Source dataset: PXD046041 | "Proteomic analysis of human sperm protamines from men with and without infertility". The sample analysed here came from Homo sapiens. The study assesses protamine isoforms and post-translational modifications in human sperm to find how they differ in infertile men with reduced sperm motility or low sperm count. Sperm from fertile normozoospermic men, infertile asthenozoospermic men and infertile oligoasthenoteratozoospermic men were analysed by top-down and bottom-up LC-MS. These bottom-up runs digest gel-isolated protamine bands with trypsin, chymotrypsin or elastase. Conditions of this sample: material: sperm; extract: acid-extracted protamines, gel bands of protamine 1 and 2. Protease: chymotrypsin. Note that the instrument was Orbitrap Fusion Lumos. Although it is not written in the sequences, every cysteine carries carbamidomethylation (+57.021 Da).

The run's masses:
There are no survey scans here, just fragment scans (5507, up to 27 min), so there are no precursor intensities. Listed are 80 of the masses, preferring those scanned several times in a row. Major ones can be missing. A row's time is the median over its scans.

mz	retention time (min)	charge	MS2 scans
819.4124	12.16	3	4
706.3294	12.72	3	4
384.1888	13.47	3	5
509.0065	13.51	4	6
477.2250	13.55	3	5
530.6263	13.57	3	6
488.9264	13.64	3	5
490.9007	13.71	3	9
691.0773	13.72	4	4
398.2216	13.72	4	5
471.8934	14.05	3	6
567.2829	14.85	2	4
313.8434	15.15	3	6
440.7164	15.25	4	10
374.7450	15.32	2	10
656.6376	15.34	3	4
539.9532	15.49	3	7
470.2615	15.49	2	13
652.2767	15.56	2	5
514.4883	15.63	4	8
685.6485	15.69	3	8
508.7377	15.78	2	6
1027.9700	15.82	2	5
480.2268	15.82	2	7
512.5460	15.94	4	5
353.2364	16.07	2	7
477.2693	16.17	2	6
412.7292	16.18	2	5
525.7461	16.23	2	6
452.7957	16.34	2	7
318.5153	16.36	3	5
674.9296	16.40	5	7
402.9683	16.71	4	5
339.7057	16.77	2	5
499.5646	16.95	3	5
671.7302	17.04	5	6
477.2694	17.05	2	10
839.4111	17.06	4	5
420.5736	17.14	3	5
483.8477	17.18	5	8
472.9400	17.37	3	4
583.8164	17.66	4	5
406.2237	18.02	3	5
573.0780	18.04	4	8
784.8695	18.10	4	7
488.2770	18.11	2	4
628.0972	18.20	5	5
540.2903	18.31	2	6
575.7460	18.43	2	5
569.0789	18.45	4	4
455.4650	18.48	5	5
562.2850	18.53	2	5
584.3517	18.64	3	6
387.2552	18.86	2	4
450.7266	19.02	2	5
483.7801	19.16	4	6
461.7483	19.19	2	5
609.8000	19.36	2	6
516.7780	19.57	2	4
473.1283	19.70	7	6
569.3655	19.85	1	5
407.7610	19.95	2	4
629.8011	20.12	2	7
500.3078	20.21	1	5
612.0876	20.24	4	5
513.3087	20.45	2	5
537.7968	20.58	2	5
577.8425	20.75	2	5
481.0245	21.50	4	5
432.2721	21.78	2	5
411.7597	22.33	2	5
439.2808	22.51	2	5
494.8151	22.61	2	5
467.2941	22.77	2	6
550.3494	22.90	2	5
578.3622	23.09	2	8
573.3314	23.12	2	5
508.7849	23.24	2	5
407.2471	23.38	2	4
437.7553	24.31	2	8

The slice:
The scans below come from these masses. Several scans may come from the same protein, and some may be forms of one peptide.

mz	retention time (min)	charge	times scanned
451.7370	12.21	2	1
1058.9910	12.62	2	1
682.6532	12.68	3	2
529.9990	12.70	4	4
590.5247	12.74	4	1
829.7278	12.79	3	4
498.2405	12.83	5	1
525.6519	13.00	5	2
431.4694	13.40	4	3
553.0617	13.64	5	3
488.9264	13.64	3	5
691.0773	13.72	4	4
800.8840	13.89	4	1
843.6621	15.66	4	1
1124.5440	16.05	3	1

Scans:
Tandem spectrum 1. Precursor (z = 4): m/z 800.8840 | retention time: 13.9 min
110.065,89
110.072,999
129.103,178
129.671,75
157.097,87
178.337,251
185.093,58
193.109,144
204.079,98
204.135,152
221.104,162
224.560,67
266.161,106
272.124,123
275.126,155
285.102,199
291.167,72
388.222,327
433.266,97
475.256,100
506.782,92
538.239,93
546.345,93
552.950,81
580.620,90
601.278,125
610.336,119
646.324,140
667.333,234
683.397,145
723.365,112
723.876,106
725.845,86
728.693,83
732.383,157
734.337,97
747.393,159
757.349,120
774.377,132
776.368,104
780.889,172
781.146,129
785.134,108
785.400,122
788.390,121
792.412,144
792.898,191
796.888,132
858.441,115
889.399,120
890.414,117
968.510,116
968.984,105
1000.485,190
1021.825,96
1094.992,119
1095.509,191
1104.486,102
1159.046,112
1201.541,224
Assignment: HM(ox)IVIHHKGGQAHHGTQNPSQDQGNSPSGK, probability 0.85; H(ox)MIVIHHKGGQAHHGTQNPSQDQGNSPSGK, probability 0.15
Protein: Semenogelin-2 (SEMG2, Q02383)
Marked peaks for the first candidate:
mz,ion
110.072,imm(H)
388.222,y4
667.333,b18+++
1201.541,y12
285.102,b2
1000.485,b18++
129.103,y1-H2O
221.104,b2-CH4SO
747.393,b6
275.126,HH internal
204.135,y2
683.397,b6-CH4SO
646.324,y7
774.377,y8
601.278,y12++
272.124,SPS internal
757.349,y8-NH3
889.399,y9
610.336,b5
1094.992,y22++
723.365,b13-NH3++
1159.046,y23++
266.161,HK internal
1104.486,y11
475.256,y5
1021.825,y29+++
546.345,b5-CH4SO
506.782,b8++
157.097,PS-CO internal
728.693,b20+++
552.950,b15+++
291.167,y3
185.093,PS internal

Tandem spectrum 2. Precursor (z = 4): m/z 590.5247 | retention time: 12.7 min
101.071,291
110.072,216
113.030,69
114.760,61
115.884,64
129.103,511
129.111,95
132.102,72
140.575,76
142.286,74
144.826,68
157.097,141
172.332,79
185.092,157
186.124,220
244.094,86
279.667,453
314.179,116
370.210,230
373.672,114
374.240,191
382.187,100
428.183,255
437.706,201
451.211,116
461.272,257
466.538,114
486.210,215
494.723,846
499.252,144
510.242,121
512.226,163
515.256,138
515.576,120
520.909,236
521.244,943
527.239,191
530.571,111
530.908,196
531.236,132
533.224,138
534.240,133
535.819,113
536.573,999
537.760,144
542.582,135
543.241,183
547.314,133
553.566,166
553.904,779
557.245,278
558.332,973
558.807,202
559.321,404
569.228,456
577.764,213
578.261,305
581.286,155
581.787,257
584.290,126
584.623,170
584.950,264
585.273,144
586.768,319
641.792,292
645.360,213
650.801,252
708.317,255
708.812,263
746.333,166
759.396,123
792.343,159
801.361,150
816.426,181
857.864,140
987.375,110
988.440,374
Assignment: GGQAHHGTQNPSQDQGNSPSGKGL, probability 0.99
Protein: Semenogelin-2 (SEMG2, Q02383)
Marked peaks:
mz,ion
558.332,y6
521.244,y11-H2O++
494.723,b10++
279.667,y6++
988.440,b10
586.768,b12++
578.261,b12-NH3++
641.792,b13-H2O++
101.071,imm(Q)
708.812,b14++ 13C
461.272,y5
428.183,PSQD internal
708.317,b14++
650.801,b13++
370.210,PSGK internal
186.124,GK internal
110.072,imm(H)
486.210,b10-NH3++
577.764,b12-H2O++
645.360,y7
437.706,b9++
374.240,y4
543.241,b11++
816.426,y9
746.333,b8
792.343,b16-NH3++
185.092,PS internal
585.273,y12-H2O++
157.097,PS-CO internal
857.864,b17++
534.240,b16+++
759.396,y8
451.211,b5
314.179,y7-H2O++
373.672,b8++
244.094,QD internal
132.102,y1

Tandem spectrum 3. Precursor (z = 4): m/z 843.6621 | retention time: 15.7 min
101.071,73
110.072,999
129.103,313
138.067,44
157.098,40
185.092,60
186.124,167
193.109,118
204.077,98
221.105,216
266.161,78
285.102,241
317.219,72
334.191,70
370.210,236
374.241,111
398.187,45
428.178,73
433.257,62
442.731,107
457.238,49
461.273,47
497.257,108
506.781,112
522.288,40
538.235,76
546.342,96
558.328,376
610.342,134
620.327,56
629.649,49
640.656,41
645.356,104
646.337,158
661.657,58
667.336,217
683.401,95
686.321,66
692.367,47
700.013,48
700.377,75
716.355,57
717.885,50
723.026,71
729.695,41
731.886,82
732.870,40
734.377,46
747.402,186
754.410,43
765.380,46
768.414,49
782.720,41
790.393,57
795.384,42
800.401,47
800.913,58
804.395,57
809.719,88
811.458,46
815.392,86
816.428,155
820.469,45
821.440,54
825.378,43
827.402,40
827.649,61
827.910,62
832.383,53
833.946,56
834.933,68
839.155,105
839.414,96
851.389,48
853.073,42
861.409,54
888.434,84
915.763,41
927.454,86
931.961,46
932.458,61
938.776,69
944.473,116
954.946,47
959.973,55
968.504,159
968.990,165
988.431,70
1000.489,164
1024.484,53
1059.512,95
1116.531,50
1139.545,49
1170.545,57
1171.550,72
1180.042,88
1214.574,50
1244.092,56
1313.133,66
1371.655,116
Assignment: HM(ox)IVIHHKGGQAHHGTQNPSQDQGNSPSGKGL as its M+1 isotope, probability 0.85; H(ox)MIVIHHKGGQAHHGTQNPSQDQGNSPSGKGL as its M+1 isotope, probability 0.10
Protein: Semenogelin-2 (SEMG2, Q02383)
Marked peaks for the first candidate:
mz,ion
110.072,imm(H)
558.328,y6
285.102,b2
370.210,PSGK internal
667.336,b18+++
221.105,b2-CH4SO
747.402,b6
186.124,KG internal
1000.489,b18++
816.428,y9
610.342,b5
1371.655,y14
944.473,y10
506.781,b8++
374.241,y4
497.257,b4
442.731,b7++
839.155,prec-NH3++++
645.356,y7
546.342,b5-CH4SO
683.401,b6-CH4SO
1059.512,y11
1180.042,y24++
809.719,b22+++
927.454,y10-NH3
731.886,b13++
266.161,HK internal
101.071,imm(Q)
428.178,PSQD internal
317.219,y3
1171.550,y24-NH3++
334.191,b3-CH4SO
686.321,y14++
433.257,b4-CH4SO
185.092,PS internal
1170.545,y12-NH3
1244.092,y25++
461.273,y5
954.946,y19++
800.401,b14++
398.187,b3
157.098,PS-CO internal

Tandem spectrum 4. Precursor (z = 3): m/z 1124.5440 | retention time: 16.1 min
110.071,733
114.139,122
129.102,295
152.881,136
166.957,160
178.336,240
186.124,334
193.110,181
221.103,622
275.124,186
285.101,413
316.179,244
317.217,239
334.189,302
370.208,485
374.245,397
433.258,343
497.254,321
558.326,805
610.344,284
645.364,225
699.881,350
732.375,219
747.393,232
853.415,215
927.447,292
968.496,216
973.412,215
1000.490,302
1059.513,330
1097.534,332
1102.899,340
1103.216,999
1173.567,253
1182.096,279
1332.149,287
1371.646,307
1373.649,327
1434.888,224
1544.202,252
Assignment: HM(ox)IVIHHKGGQAHHGTQNPSQDQGNSPSGKGL as its M+1 isotope, probability 0.80; H(ox)MIVIHHKGGQAHHGTQNPSQDQGNSPSGKGL as its M+1 isotope, probability 0.10
Protein: Semenogelin-2 (SEMG2, Q02383)
Marked peaks for the first candidate:
mz,ion
558.326,y6
110.071,imm(H)
221.103,b2-CH4SO
370.208,PSGK internal
285.101,b2
374.245,y4
433.258,b4-CH4SO
1059.513,y11
497.254,b4
1371.646,y14
1000.490,b18++
334.189,b3-CH4SO
927.447,y10-NH3
610.344,b5
317.217,y3
747.393,b6
645.364,y7

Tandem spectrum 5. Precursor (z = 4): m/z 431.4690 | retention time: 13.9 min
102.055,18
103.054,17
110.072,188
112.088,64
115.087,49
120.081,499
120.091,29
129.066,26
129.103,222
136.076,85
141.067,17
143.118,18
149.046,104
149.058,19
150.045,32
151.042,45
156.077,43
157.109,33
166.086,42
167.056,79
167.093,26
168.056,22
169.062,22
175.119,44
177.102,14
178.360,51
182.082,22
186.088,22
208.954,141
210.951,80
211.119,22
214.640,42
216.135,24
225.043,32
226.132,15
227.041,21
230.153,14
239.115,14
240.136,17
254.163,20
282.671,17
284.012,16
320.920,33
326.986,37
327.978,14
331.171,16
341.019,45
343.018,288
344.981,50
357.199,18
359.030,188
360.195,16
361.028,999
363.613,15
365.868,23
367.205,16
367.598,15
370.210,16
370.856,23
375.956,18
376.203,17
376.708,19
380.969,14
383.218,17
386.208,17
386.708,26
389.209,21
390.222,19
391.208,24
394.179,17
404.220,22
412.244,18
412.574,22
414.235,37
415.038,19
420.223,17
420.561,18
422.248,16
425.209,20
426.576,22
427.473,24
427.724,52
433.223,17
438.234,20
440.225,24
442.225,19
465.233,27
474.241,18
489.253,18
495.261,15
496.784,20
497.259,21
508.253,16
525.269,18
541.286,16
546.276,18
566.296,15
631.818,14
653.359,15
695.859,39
Assignment: FGQKDQQHTKSKGSF, probability 0.85
Protein: Semenogelin-2 (SEMG2, Q02383)
Marked peaks:
mz,ion
120.081,imm(F)
110.072,imm(H)
166.086,y1
695.859,y12++
438.234,y4
525.269,y5
420.223,y4-H2O
653.359,y6
631.818,y11++
177.102,a2

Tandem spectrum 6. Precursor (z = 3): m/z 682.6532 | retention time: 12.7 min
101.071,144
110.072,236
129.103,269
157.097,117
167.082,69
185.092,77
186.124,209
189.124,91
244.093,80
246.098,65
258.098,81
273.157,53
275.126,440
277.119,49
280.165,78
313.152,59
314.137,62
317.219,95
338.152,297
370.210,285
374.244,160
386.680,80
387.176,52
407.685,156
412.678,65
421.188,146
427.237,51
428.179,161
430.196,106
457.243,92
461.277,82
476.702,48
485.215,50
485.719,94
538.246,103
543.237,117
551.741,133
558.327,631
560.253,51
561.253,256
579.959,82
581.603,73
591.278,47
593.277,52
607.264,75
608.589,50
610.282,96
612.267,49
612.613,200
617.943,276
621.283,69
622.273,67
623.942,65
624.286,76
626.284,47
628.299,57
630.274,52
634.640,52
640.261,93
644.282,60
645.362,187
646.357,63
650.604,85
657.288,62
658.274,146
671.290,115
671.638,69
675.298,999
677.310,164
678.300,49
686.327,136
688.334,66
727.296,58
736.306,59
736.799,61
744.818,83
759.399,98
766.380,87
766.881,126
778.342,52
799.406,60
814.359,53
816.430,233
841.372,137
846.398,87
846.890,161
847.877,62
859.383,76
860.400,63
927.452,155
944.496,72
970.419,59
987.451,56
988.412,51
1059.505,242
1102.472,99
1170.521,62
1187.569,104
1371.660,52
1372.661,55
Relative to scan 2, this peptide measures about 313.13 Da lighter. Recurring here: that scan's y4, y5, y6, y7, y8 and y9. Shifted by that mass, divided by the ion's charge: scan 2's b10 to 675.298 (b6 here), b10++ to 338.152 (b6++ here), b11++ to 386.680 (b7++ here), b12++ to 430.196 (b8++ here), b14++ to 551.741 (b10++ here).
Assignment: HHGTQNPSQDQGNSPSGKGL, probability 0.99
Protein: Semenogelin-2 (SEMG2, Q02383)
Marked peaks:
mz,ion
675.298,b6
558.327,y6
275.126,b2
338.152,b6++
370.210,PSGK internal
561.253,b5
1059.505,y11
110.072,imm(H)
816.430,y9
186.124,GK internal
645.362,y7
428.179,PSQD internal
374.244,y4
927.452,y10-NH3
421.188,b8-H2O++
658.274,b6-NH3
101.071,imm(Q)
841.372,b8-H2O
686.327,y14++
551.741,b10++
543.237,b5-H2O
157.097,PS-CO internal
430.196,b8++
1187.569,y12
1102.472,b10
759.399,y8
317.219,y3
485.719,b9-NH3++
189.124,y2
744.818,b14++
461.277,y5
386.680,b7++
244.093,QD internal
185.092,PS internal
859.383,b8
607.264,b11-NH3++
944.496,y10
167.082,PS-H2O internal
657.288,b6-H2O
314.137,b3-H2O
644.282,b12++
799.406,y9-NH3
736.306,b14-NH3++
313.152,PSQ internal
970.419,b9-NH3
987.451,b9
1372.661,y14 13C
273.157,SGK internal
1371.660,y14
485.215,b9-H2O++
591.278,y18+++

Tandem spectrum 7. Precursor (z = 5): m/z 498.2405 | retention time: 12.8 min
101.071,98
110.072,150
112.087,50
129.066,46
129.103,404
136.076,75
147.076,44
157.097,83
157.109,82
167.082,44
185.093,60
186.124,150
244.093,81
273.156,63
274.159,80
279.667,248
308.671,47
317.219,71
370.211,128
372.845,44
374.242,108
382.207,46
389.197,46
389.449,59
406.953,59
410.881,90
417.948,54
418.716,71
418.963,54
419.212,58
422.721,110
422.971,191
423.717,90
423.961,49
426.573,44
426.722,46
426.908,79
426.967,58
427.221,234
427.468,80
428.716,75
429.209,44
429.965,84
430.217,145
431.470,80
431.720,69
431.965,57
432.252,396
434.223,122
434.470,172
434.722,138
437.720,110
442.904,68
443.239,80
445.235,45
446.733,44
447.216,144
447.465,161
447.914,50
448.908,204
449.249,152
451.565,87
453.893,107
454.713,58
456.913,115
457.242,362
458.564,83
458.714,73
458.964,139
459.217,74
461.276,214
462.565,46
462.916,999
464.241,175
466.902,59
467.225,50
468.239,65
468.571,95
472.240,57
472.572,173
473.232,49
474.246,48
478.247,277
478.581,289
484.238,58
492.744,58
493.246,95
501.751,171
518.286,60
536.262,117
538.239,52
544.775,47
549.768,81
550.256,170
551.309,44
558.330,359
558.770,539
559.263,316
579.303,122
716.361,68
Relative to scan 2, the neutral mass is about 128.10 Da heavier. Recurring here: that scan's y4, y5, y6 and y6++. Shifted by that mass, divided by the ion's charge: scan 2's b5 to 579.303 (b6 here), b8++ to 437.720 (b9++ here), b9++ to 501.751 (b10++ here), b10++ to 558.770 (b11++ here).
Assignment: KGGQAHHGTQNPSQDQGNSPSGKGL, probability 0.90
Protein: Semenogelin-2 (SEMG2, Q02383)
Marked peaks:
mz,ion
558.770,b11++
558.330,y6
279.667,y6++
461.276,y5
501.751,b10++
550.256,b11-NH3++
110.072,imm(H)
186.124,b2
370.211,PSGK internal
579.303,b6
437.720,b9++
374.242,y4
101.071,imm(Q)
549.768,b11-H2O++
428.716,b9-H2O++
317.219,y3
716.361,b7
273.156,SGK internal
492.744,b10-H2O++
372.845,b11+++
551.309,a6
429.209,b9-NH3++

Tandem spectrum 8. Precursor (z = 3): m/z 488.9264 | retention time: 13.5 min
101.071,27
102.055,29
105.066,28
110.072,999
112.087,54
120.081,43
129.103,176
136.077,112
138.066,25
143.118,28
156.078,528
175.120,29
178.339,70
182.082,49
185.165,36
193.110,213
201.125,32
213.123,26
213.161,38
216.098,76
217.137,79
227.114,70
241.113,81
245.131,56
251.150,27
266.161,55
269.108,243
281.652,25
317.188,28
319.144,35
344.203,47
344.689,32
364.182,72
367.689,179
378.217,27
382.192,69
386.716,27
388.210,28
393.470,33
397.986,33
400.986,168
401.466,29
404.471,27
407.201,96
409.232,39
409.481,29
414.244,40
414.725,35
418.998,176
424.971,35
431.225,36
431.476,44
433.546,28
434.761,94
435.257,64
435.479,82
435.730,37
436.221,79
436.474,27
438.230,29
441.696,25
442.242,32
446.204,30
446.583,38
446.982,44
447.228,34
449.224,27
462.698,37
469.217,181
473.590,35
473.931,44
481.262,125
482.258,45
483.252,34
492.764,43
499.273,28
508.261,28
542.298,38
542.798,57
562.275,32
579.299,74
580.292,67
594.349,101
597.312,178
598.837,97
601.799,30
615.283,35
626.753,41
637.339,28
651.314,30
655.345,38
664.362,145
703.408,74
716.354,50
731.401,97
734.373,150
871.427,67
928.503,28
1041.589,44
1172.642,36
Assignment: HMIVIHHKGGQAH, probability 0.99
Protein: Semenogelin-2 (SEMG2, Q02383)
Marked peaks:
mz,ion
110.072,imm(H)
156.078,y1
269.108,b2
469.217,y5
367.689,y7++
597.312,y6
734.373,y7
664.362,y12++
481.262,b4
594.349,b5
598.837,y11++
731.401,b6
241.113,a2
436.221,y8++
217.137,MI-CO internal
703.408,a6
364.182,b3-H2O
227.114,y2
382.192,b3
871.427,y8
580.292,y6-NH3
245.131,MI internal
266.161,HK internal
344.203,MIV internal
492.764,y9++
213.161,IV internal
542.298,y10++
655.345,b12++
185.165,IV-CO internal
483.252,prec-NH3+++
388.210,IHH internal
101.071,imm(Q)
251.150,IH internal
138.066,y1-H2O

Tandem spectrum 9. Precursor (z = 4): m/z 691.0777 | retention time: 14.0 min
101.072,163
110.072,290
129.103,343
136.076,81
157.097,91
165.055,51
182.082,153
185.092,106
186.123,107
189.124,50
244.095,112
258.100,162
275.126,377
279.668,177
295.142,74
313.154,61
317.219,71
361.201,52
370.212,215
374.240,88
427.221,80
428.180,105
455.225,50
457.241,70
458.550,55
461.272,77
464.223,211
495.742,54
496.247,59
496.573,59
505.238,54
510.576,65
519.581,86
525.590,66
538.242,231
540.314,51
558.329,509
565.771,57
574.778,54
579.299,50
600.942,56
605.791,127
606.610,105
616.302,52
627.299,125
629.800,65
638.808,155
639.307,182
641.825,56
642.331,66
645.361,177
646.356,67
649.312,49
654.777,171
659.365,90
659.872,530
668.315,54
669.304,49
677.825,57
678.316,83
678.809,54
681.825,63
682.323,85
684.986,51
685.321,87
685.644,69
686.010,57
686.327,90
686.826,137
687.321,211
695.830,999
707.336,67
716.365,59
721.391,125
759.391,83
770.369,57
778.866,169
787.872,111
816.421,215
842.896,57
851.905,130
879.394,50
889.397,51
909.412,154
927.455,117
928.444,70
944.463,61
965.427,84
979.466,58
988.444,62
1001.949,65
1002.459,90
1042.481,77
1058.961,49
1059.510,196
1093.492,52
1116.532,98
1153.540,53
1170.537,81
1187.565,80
Against scan 7, this peptide measures about 274.12 Da heavier. The peaks in common include scan 7's y3, y4, y5, y6 and y6++. Moved by the same mass, divided by the ion's charge: scan 7's b9++ to 574.778 (b11++ here), b10++ to 638.808 (b12++ here), b11++ to 695.830 (b13++ here), b11+++ to 464.223 (b13+++ here).
Assignment: HHKGGQAHHGTQNPSQDQGNSPSGKGL, probability 0.99
Protein: Semenogelin-2 (SEMG2, Q02383)
Marked peaks:
mz,ion
695.830,b13++
558.329,y6
275.126,b2
110.072,imm(H)
816.421,y9
370.212,PSGK internal
687.321,b13-NH3++
464.223,b13+++
1059.510,y11
639.307,b12++ 13C
279.668,y6++
645.361,y7
778.866,b15-H2O++
101.072,imm(Q)
638.808,b12++
909.412,b17++
686.826,prec-NH3++++
851.905,b16++
927.455,y10-NH3
244.095,QD internal
787.872,b15++
186.123,KG internal
185.092,PS internal
606.610,b17+++
428.180,PSQD internal
157.097,PS-CO internal
686.327,y14++
1002.459,b19++ 13C
374.240,y4
759.391,y8
1170.537,y12-NH3
1187.565,y12
1042.481,y11-NH3
461.272,y5
295.142,PSQ-H2O internal
317.219,y3
525.590,b15+++
1001.949,b19++
629.800,b12-H2O++
944.463,y10
313.154,PSQ internal
496.573,b14+++
496.247,b9++ 13C
716.365,b7
677.825,y14-NH3++
565.771,b11-H2O++
842.896,b16-H2O++
668.315,b19+++
495.742,b9++
574.778,b11++
1093.492,b21-H2O++
540.314,y6-H2O
189.124,y2
1058.961,b20++

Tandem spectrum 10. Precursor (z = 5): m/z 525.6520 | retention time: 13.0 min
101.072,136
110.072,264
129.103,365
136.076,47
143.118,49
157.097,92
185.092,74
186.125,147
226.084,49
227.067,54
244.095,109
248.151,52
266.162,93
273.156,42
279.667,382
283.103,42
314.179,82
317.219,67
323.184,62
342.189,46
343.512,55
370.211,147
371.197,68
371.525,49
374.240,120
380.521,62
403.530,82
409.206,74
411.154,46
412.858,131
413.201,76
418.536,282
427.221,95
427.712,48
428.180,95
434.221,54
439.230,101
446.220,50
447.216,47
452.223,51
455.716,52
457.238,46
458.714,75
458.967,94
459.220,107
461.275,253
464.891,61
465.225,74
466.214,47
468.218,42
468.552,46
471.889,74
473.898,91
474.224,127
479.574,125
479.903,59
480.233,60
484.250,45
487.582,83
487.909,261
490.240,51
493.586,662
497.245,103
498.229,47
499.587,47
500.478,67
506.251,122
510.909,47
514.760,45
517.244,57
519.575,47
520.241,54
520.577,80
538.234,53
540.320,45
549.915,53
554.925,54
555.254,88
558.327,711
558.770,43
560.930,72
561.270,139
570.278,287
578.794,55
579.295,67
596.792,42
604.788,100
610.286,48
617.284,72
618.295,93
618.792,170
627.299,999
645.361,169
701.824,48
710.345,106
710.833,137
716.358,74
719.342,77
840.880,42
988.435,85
Compared with scan 7, the neutral mass is about 137.06 Da heavier. Shared peaks include scan 7's y3, y4, y5, y6 and y6++. Shifted by that mass, divided by the ion's charge: scan 7's b2 to 323.184 (b3 here), b6 to 716.358 (b7 here), b9++ to 506.251 (b10++ here), b10++ to 570.278 (b11++ here), b11++ to 627.299 (b12++ here).
Assignment: HKGGQAHHGTQNPSQDQGNSPSGKGL, probability 0.98
Protein: Semenogelin-2 (SEMG2, Q02383)
Marked peaks:
mz,ion
627.299,b12++
558.327,y6
279.667,y6++
570.278,b11++
418.536,b12+++
110.072,imm(H)
461.275,y5
618.792,b12-NH3++
645.361,y7
370.211,PSGK internal
186.125,KG internal
561.270,b11-H2O++
710.833,b14-NH3++
101.072,imm(Q)
474.224,QAHH internal
506.251,b10++
374.240,y4
244.095,QD internal
710.345,b14-H2O++
497.245,b10-H2O++
428.180,PSQD internal
618.295,b12-H2O++
266.162,b2
157.097,PS-CO internal
314.179,y7-H2O++
719.342,b14++
716.358,b7
185.092,PS internal
560.930,b16+++
371.197,y8-H2O++
317.219,y3
579.295,b6
380.521,b11+++
323.184,b3
480.233,b14+++ 13C
479.903,b14+++
248.151,b2-H2O
447.216,b9-NH3++
540.320,y6-H2O
273.156,SGK internal
840.880,b16++

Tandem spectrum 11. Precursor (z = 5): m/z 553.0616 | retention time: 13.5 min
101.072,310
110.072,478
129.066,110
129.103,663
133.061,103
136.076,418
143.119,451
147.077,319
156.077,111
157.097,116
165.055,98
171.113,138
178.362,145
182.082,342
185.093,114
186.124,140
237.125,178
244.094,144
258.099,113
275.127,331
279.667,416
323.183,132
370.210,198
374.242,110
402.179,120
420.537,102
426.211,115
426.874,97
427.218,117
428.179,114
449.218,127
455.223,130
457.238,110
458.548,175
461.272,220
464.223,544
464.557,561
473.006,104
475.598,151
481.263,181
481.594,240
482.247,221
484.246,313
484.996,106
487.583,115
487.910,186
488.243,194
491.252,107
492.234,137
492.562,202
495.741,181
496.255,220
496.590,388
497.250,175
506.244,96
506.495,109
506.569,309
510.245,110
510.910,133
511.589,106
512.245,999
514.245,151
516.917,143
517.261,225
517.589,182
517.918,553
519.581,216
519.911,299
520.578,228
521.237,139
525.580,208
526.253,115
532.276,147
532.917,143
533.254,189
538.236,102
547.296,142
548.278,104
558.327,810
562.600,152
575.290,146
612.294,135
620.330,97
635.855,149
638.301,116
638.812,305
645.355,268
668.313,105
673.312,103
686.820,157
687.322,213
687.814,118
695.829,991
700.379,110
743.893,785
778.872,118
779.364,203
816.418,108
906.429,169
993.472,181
The same neutral mass as scan 9, at another charge and at about the same time. Recurring here: scan 9's b15+++, b19+++, y4, y5, y6, y6++, y7 and y9.
Assignment: HHKGGQAHHGTQNPSQDQGNSPSGKGL, probability 0.99
Protein: Semenogelin-2 (SEMG2, Q02383)
Marked peaks:
mz,ion
695.829,b13++
558.327,y6
464.557,b13+++ 13C
464.223,b13+++
110.072,imm(H)
279.667,y6++
275.127,b2
101.072,imm(Q)
638.812,b12++
645.355,y7
517.261,b5
461.272,y5
687.322,b13-NH3++
525.580,b15+++
779.364,b15-NH3++
370.210,PSGK internal
495.741,b9++
686.820,b13-H2O++
171.113,y2-H2O
323.183,y7++
778.872,b15-H2O++
427.218,b8++
426.211,b12+++
428.179,PSQD internal
374.242,y4
816.418,y9
668.313,b19+++

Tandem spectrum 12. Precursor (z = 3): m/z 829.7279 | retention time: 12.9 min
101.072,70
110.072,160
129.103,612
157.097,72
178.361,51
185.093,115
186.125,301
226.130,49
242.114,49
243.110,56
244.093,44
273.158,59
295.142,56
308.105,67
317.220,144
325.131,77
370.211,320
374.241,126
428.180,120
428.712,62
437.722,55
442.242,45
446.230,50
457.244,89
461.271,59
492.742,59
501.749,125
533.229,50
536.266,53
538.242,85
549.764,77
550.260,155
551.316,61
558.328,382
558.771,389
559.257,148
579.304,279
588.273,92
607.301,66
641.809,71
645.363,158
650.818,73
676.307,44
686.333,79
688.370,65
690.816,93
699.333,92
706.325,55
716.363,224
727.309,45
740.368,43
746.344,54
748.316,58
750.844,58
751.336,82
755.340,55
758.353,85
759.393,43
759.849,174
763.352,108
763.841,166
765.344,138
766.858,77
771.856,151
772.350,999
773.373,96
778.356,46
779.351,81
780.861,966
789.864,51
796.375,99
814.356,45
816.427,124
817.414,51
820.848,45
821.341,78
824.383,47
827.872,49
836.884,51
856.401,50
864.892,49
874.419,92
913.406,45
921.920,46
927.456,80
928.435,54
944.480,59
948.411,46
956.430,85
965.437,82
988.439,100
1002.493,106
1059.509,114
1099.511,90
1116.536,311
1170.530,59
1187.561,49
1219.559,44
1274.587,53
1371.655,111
The same neutral mass as scan 7, in a different charge state and at about the same time. Shared peaks include scan 7's b7, b9++, b10++, b11++, y3, y4, y5 and y6.
Assignment: KGGQAHHGTQNPSQDQGNSPSGKGL, probability 0.99
Protein: Semenogelin-2 (SEMG2, Q02383)
Marked peaks:
mz,ion
772.350,b15++
558.771,b11++
558.328,y6
370.211,PSGK internal
1116.536,b11
186.125,b2
579.304,b6
716.363,b7
763.841,b15-NH3++
110.072,imm(H)
645.363,y7
550.260,b11-NH3++
317.220,y3
374.241,y4
501.749,b10++
816.427,y9
428.180,PSQD internal
185.093,PS internal
1059.509,y11
1371.655,y14
763.352,b15-H2O++
1002.493,b10
773.373,b8
874.419,b9
699.333,b7-NH3
1099.511,b11-NH3
956.430,b19-H2O++
965.437,b19++
927.456,y10-NH3
686.333,y14++
549.764,b11-H2O++
650.818,b13++
157.097,PS-CO internal
641.809,b13-H2O++
101.072,imm(Q)
607.301,b12++
688.370,a7
428.712,b9-H2O++
461.271,y5
1170.530,y12-NH3
944.480,y10
273.158,SGK internal
492.742,b10-H2O++
243.110,QN internal
706.325,b14-NH3++
437.722,b9++
1274.587,y13
242.114,PSG internal
864.892,b17++
1187.561,y12
827.872,b16-NH3++
921.920,b18++
913.406,b18-NH3++
442.242,b5
244.093,QD internal
759.393,y8

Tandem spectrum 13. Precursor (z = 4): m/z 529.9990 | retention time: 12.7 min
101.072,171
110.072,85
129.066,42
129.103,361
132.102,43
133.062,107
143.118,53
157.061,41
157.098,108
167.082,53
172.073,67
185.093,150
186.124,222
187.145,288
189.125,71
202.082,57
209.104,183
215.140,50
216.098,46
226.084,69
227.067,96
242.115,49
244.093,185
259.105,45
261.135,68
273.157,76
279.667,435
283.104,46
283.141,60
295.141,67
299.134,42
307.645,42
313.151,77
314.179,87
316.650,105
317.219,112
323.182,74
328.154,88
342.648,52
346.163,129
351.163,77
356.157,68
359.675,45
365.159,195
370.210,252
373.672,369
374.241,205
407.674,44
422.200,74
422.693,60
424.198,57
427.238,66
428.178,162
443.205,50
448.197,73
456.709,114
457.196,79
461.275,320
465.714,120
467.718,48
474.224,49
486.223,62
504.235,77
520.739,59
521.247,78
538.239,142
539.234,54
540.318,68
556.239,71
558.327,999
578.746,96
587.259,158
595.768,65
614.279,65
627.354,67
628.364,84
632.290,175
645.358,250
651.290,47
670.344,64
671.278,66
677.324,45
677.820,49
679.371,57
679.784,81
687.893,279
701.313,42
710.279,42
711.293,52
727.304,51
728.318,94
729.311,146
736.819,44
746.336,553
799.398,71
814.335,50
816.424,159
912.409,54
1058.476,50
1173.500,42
Against scan 6, the neutral mass is about 71.03 Da heavier. The peaks in common include that scan's y2, y3, y4, y5, y6, y7 and y9. Shifted by that mass, divided by the ion's charge: scan 6's b2 to 346.163 (b3 here), b5 to 632.290 (b6 here), b6 to 746.336 (b7 here), b6++ to 373.672 (b7++ here), b7++ to 422.200 (b8++ here).
Assignment: AHHGTQNPSQDQGNSPSGKGL, probability 0.99
Protein: Semenogelin-2 (SEMG2, Q02383)
Marked peaks:
mz,ion
558.327,y6
746.336,b7
279.667,y6++
373.672,b7++
461.275,y5
370.210,PSGK internal
645.358,y7
186.124,GK internal
374.241,y4
365.159,b7-NH3++
244.093,QD internal
209.104,b2
632.290,b6
101.072,imm(Q)
428.178,PSQD internal
816.424,y9
587.259,b11++
185.093,PS internal
729.311,b7-NH3
346.163,b3
465.714,b9++
456.709,b9-H2O++
317.219,y3
157.098,PS-CO internal
316.650,b6++
578.746,b11-NH3++
728.318,b7-H2O
328.154,b3-H2O
314.179,y7-H2O++
110.072,imm(H)
457.196,b9-NH3++
521.247,y11-H2O++
313.151,PSQ internal
504.235,b5
273.157,SGK internal
323.182,y7++
422.200,b8++
556.239,PSQDQ internal
189.125,y2
799.398,y9-NH3
356.157,GNSP internal
540.318,y6-H2O
627.354,y7-H2O
172.073,GN internal
295.141,PSQ-H2O internal
671.278,b13-NH3++
614.279,b6-H2O
486.223,b5-H2O
520.739,b10-H2O++
424.198,HGTQ internal
202.082,NS internal
912.409,b9-H2O
167.082,PS-H2O internal
1058.476,b10
677.820,y14-NH3++
242.115,PSG internal
651.290,b12++
216.098,SQ internal
259.105,GNS internal
677.324,y14-H2O++
736.819,b14++
132.102,y1
307.645,b6-H2O++
299.134,NPS internal
1173.500,b11

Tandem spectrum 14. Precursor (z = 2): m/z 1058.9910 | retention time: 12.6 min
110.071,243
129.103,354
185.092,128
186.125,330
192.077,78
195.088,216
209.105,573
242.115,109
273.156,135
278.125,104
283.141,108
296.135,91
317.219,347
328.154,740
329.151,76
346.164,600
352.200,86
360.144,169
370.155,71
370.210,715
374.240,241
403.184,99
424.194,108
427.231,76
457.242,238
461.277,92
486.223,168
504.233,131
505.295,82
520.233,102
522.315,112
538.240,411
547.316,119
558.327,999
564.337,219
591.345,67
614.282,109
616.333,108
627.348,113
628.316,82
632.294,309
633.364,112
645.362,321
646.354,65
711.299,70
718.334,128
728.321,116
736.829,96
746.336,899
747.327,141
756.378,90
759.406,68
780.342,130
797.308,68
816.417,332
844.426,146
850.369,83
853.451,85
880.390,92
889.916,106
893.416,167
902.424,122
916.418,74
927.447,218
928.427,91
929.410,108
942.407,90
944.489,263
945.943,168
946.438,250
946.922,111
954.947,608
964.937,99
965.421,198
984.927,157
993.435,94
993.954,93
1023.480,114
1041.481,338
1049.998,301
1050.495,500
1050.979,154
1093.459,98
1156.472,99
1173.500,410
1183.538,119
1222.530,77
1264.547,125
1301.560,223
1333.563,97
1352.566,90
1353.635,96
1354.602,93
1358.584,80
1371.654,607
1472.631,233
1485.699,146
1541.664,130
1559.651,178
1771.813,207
The same neutral mass as scan 13, in a different charge state and at about the same time. Shared peaks include scan 13's b11, b14++, y3, y4, y5, y6, y7 and y9.
Assignment: AHHGTQNPSQDQGNSPSGKGL, probability 0.99
Protein: Semenogelin-2 (SEMG2, Q02383)
Marked peaks:
mz,ion
558.327,y6
746.336,b7
328.154,b3-H2O
370.210,PSGK internal
954.947,y19++
1371.654,y14
346.164,b3
209.105,b2
1050.495,prec-NH3++
1173.500,b11
317.219,y3
1041.481,y11-H2O
816.417,y9
186.125,GK internal
645.362,y7
632.294,b6
1049.998,prec-H2O++
944.489,y10
946.438,y19-NH3++
110.071,imm(H)
374.240,y4
1472.631,b14
1301.560,b12
927.447,y10-NH3
195.088,HG internal
1771.813,y18
1559.651,b15
486.223,b5-H2O
945.943,y19-H2O++
984.927,b20-NH3++
1485.699,y15
273.156,SGK internal
504.233,b5
780.342,b15++
1541.664,b15-H2O
185.092,PS internal
728.321,b7-H2O
1023.480,y20++
627.348,y7-H2O
614.282,b6-H2O
242.115,PSG internal
424.194,HGTQ internal
278.125,HGT-H2O internal
1156.472,b11-NH3
403.184,b4
964.937,b19++
1353.635,y14-H2O
736.829,b14++
993.435,b20++
1354.602,y14-NH3
461.277,y5
296.135,HGT internal
1358.584,b13
427.231,PSGKG internal
759.406,y8

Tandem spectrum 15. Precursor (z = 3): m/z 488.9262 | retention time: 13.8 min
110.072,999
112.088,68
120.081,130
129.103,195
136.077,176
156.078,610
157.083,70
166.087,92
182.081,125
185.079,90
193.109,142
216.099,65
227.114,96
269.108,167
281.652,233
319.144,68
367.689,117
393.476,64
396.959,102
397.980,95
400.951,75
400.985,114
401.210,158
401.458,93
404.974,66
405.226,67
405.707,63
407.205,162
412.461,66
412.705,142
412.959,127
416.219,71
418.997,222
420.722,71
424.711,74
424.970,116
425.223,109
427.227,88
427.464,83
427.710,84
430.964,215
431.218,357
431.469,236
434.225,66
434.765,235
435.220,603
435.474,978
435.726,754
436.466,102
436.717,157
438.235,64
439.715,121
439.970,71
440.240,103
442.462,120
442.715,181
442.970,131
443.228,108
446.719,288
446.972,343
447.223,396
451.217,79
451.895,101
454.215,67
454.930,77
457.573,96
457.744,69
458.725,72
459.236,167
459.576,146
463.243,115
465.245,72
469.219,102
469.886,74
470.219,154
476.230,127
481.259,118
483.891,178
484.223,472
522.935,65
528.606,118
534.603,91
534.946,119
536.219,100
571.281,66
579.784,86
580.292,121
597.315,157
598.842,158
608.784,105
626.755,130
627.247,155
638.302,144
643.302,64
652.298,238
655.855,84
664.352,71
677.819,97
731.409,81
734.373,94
The same precursor as scan 8 and at about the same time. Recurring here: that scan's y1, y2, y5, y6, y7, y7++, y11++ and y12++.
Assignment: HMIVIHHKGGQAH, probability 0.99
Protein: Semenogelin-2 (SEMG2, Q02383)
Marked peaks:
mz,ion
110.072,imm(H)
156.078,y1
269.108,b2
598.842,y11++
597.315,y6
580.292,y6-NH3
481.259,b4
367.689,y7++
463.243,b4-H2O
469.219,y5
227.114,y2
734.373,y7
655.855,y12-NH3++
427.710,y8-NH3++
731.409,b6
664.352,y12++
157.083,y1 13C

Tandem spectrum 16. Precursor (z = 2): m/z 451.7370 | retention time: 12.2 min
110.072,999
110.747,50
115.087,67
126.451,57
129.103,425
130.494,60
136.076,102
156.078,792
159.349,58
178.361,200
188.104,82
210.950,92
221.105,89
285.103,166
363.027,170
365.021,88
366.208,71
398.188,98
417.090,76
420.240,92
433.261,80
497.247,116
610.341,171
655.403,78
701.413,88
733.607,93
Assignment: HM(ox)IVIHH, probability 0.80; H(ox)MIVIHH, probability 0.15
Protein: Semenogelin-2 (SEMG2, Q02383)
Marked peaks for the first candidate:
mz,ion
110.072,imm(H)
156.078,y1
610.341,b5
285.103,b2
398.188,b3
221.105,b2-CH4SO
701.413,y6-CH4SO
433.261,b4-CH4SO

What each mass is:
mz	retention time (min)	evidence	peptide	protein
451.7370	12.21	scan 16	HM(ox)IVIHH (site uncertain)	SEMG2
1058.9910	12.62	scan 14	AHHGTQNPSQDQGNSPSGKGL	SEMG2
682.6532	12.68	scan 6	HHGTQNPSQDQGNSPSGKGL	SEMG2
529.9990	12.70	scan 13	AHHGTQNPSQDQGNSPSGKGL	SEMG2
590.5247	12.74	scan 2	GGQAHHGTQNPSQDQGNSPSGKGL	SEMG2
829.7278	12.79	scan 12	KGGQAHHGTQNPSQDQGNSPSGKGL	SEMG2
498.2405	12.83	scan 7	KGGQAHHGTQNPSQDQGNSPSGKGL	SEMG2
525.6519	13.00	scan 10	HKGGQAHHGTQNPSQDQGNSPSGKGL	SEMG2
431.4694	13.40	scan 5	FGQKDQQHTKSKGSF	SEMG2
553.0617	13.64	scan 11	HHKGGQAHHGTQNPSQDQGNSPSGKGL	SEMG2
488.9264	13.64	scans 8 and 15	HMIVIHHKGGQAH	SEMG2
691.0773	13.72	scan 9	HHKGGQAHHGTQNPSQDQGNSPSGKGL	SEMG2
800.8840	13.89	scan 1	HM(ox)IVIHHKGGQAHHGTQNPSQDQGNSPSGK (site uncertain)	SEMG2
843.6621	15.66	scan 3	HM(ox)IVIHHKGGQAHHGTQNPSQDQGNSPSGKGL as its M+1 isotope (site uncertain)	SEMG2
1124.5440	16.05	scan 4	HM(ox)IVIHHKGGQAHHGTQNPSQDQGNSPSGKGL as its M+1 isotope (site uncertain)	SEMG2

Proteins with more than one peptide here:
- Scans 1, 2, 3, 4, 5, 6, 7, 8, 9, 10, 11, 12, 13, 14, 15 and 16: 11 peptides of Semenogelin-2 (SEMG2, Q02383). These scans cover residues 49-63 and 124-155 of its 582 residues.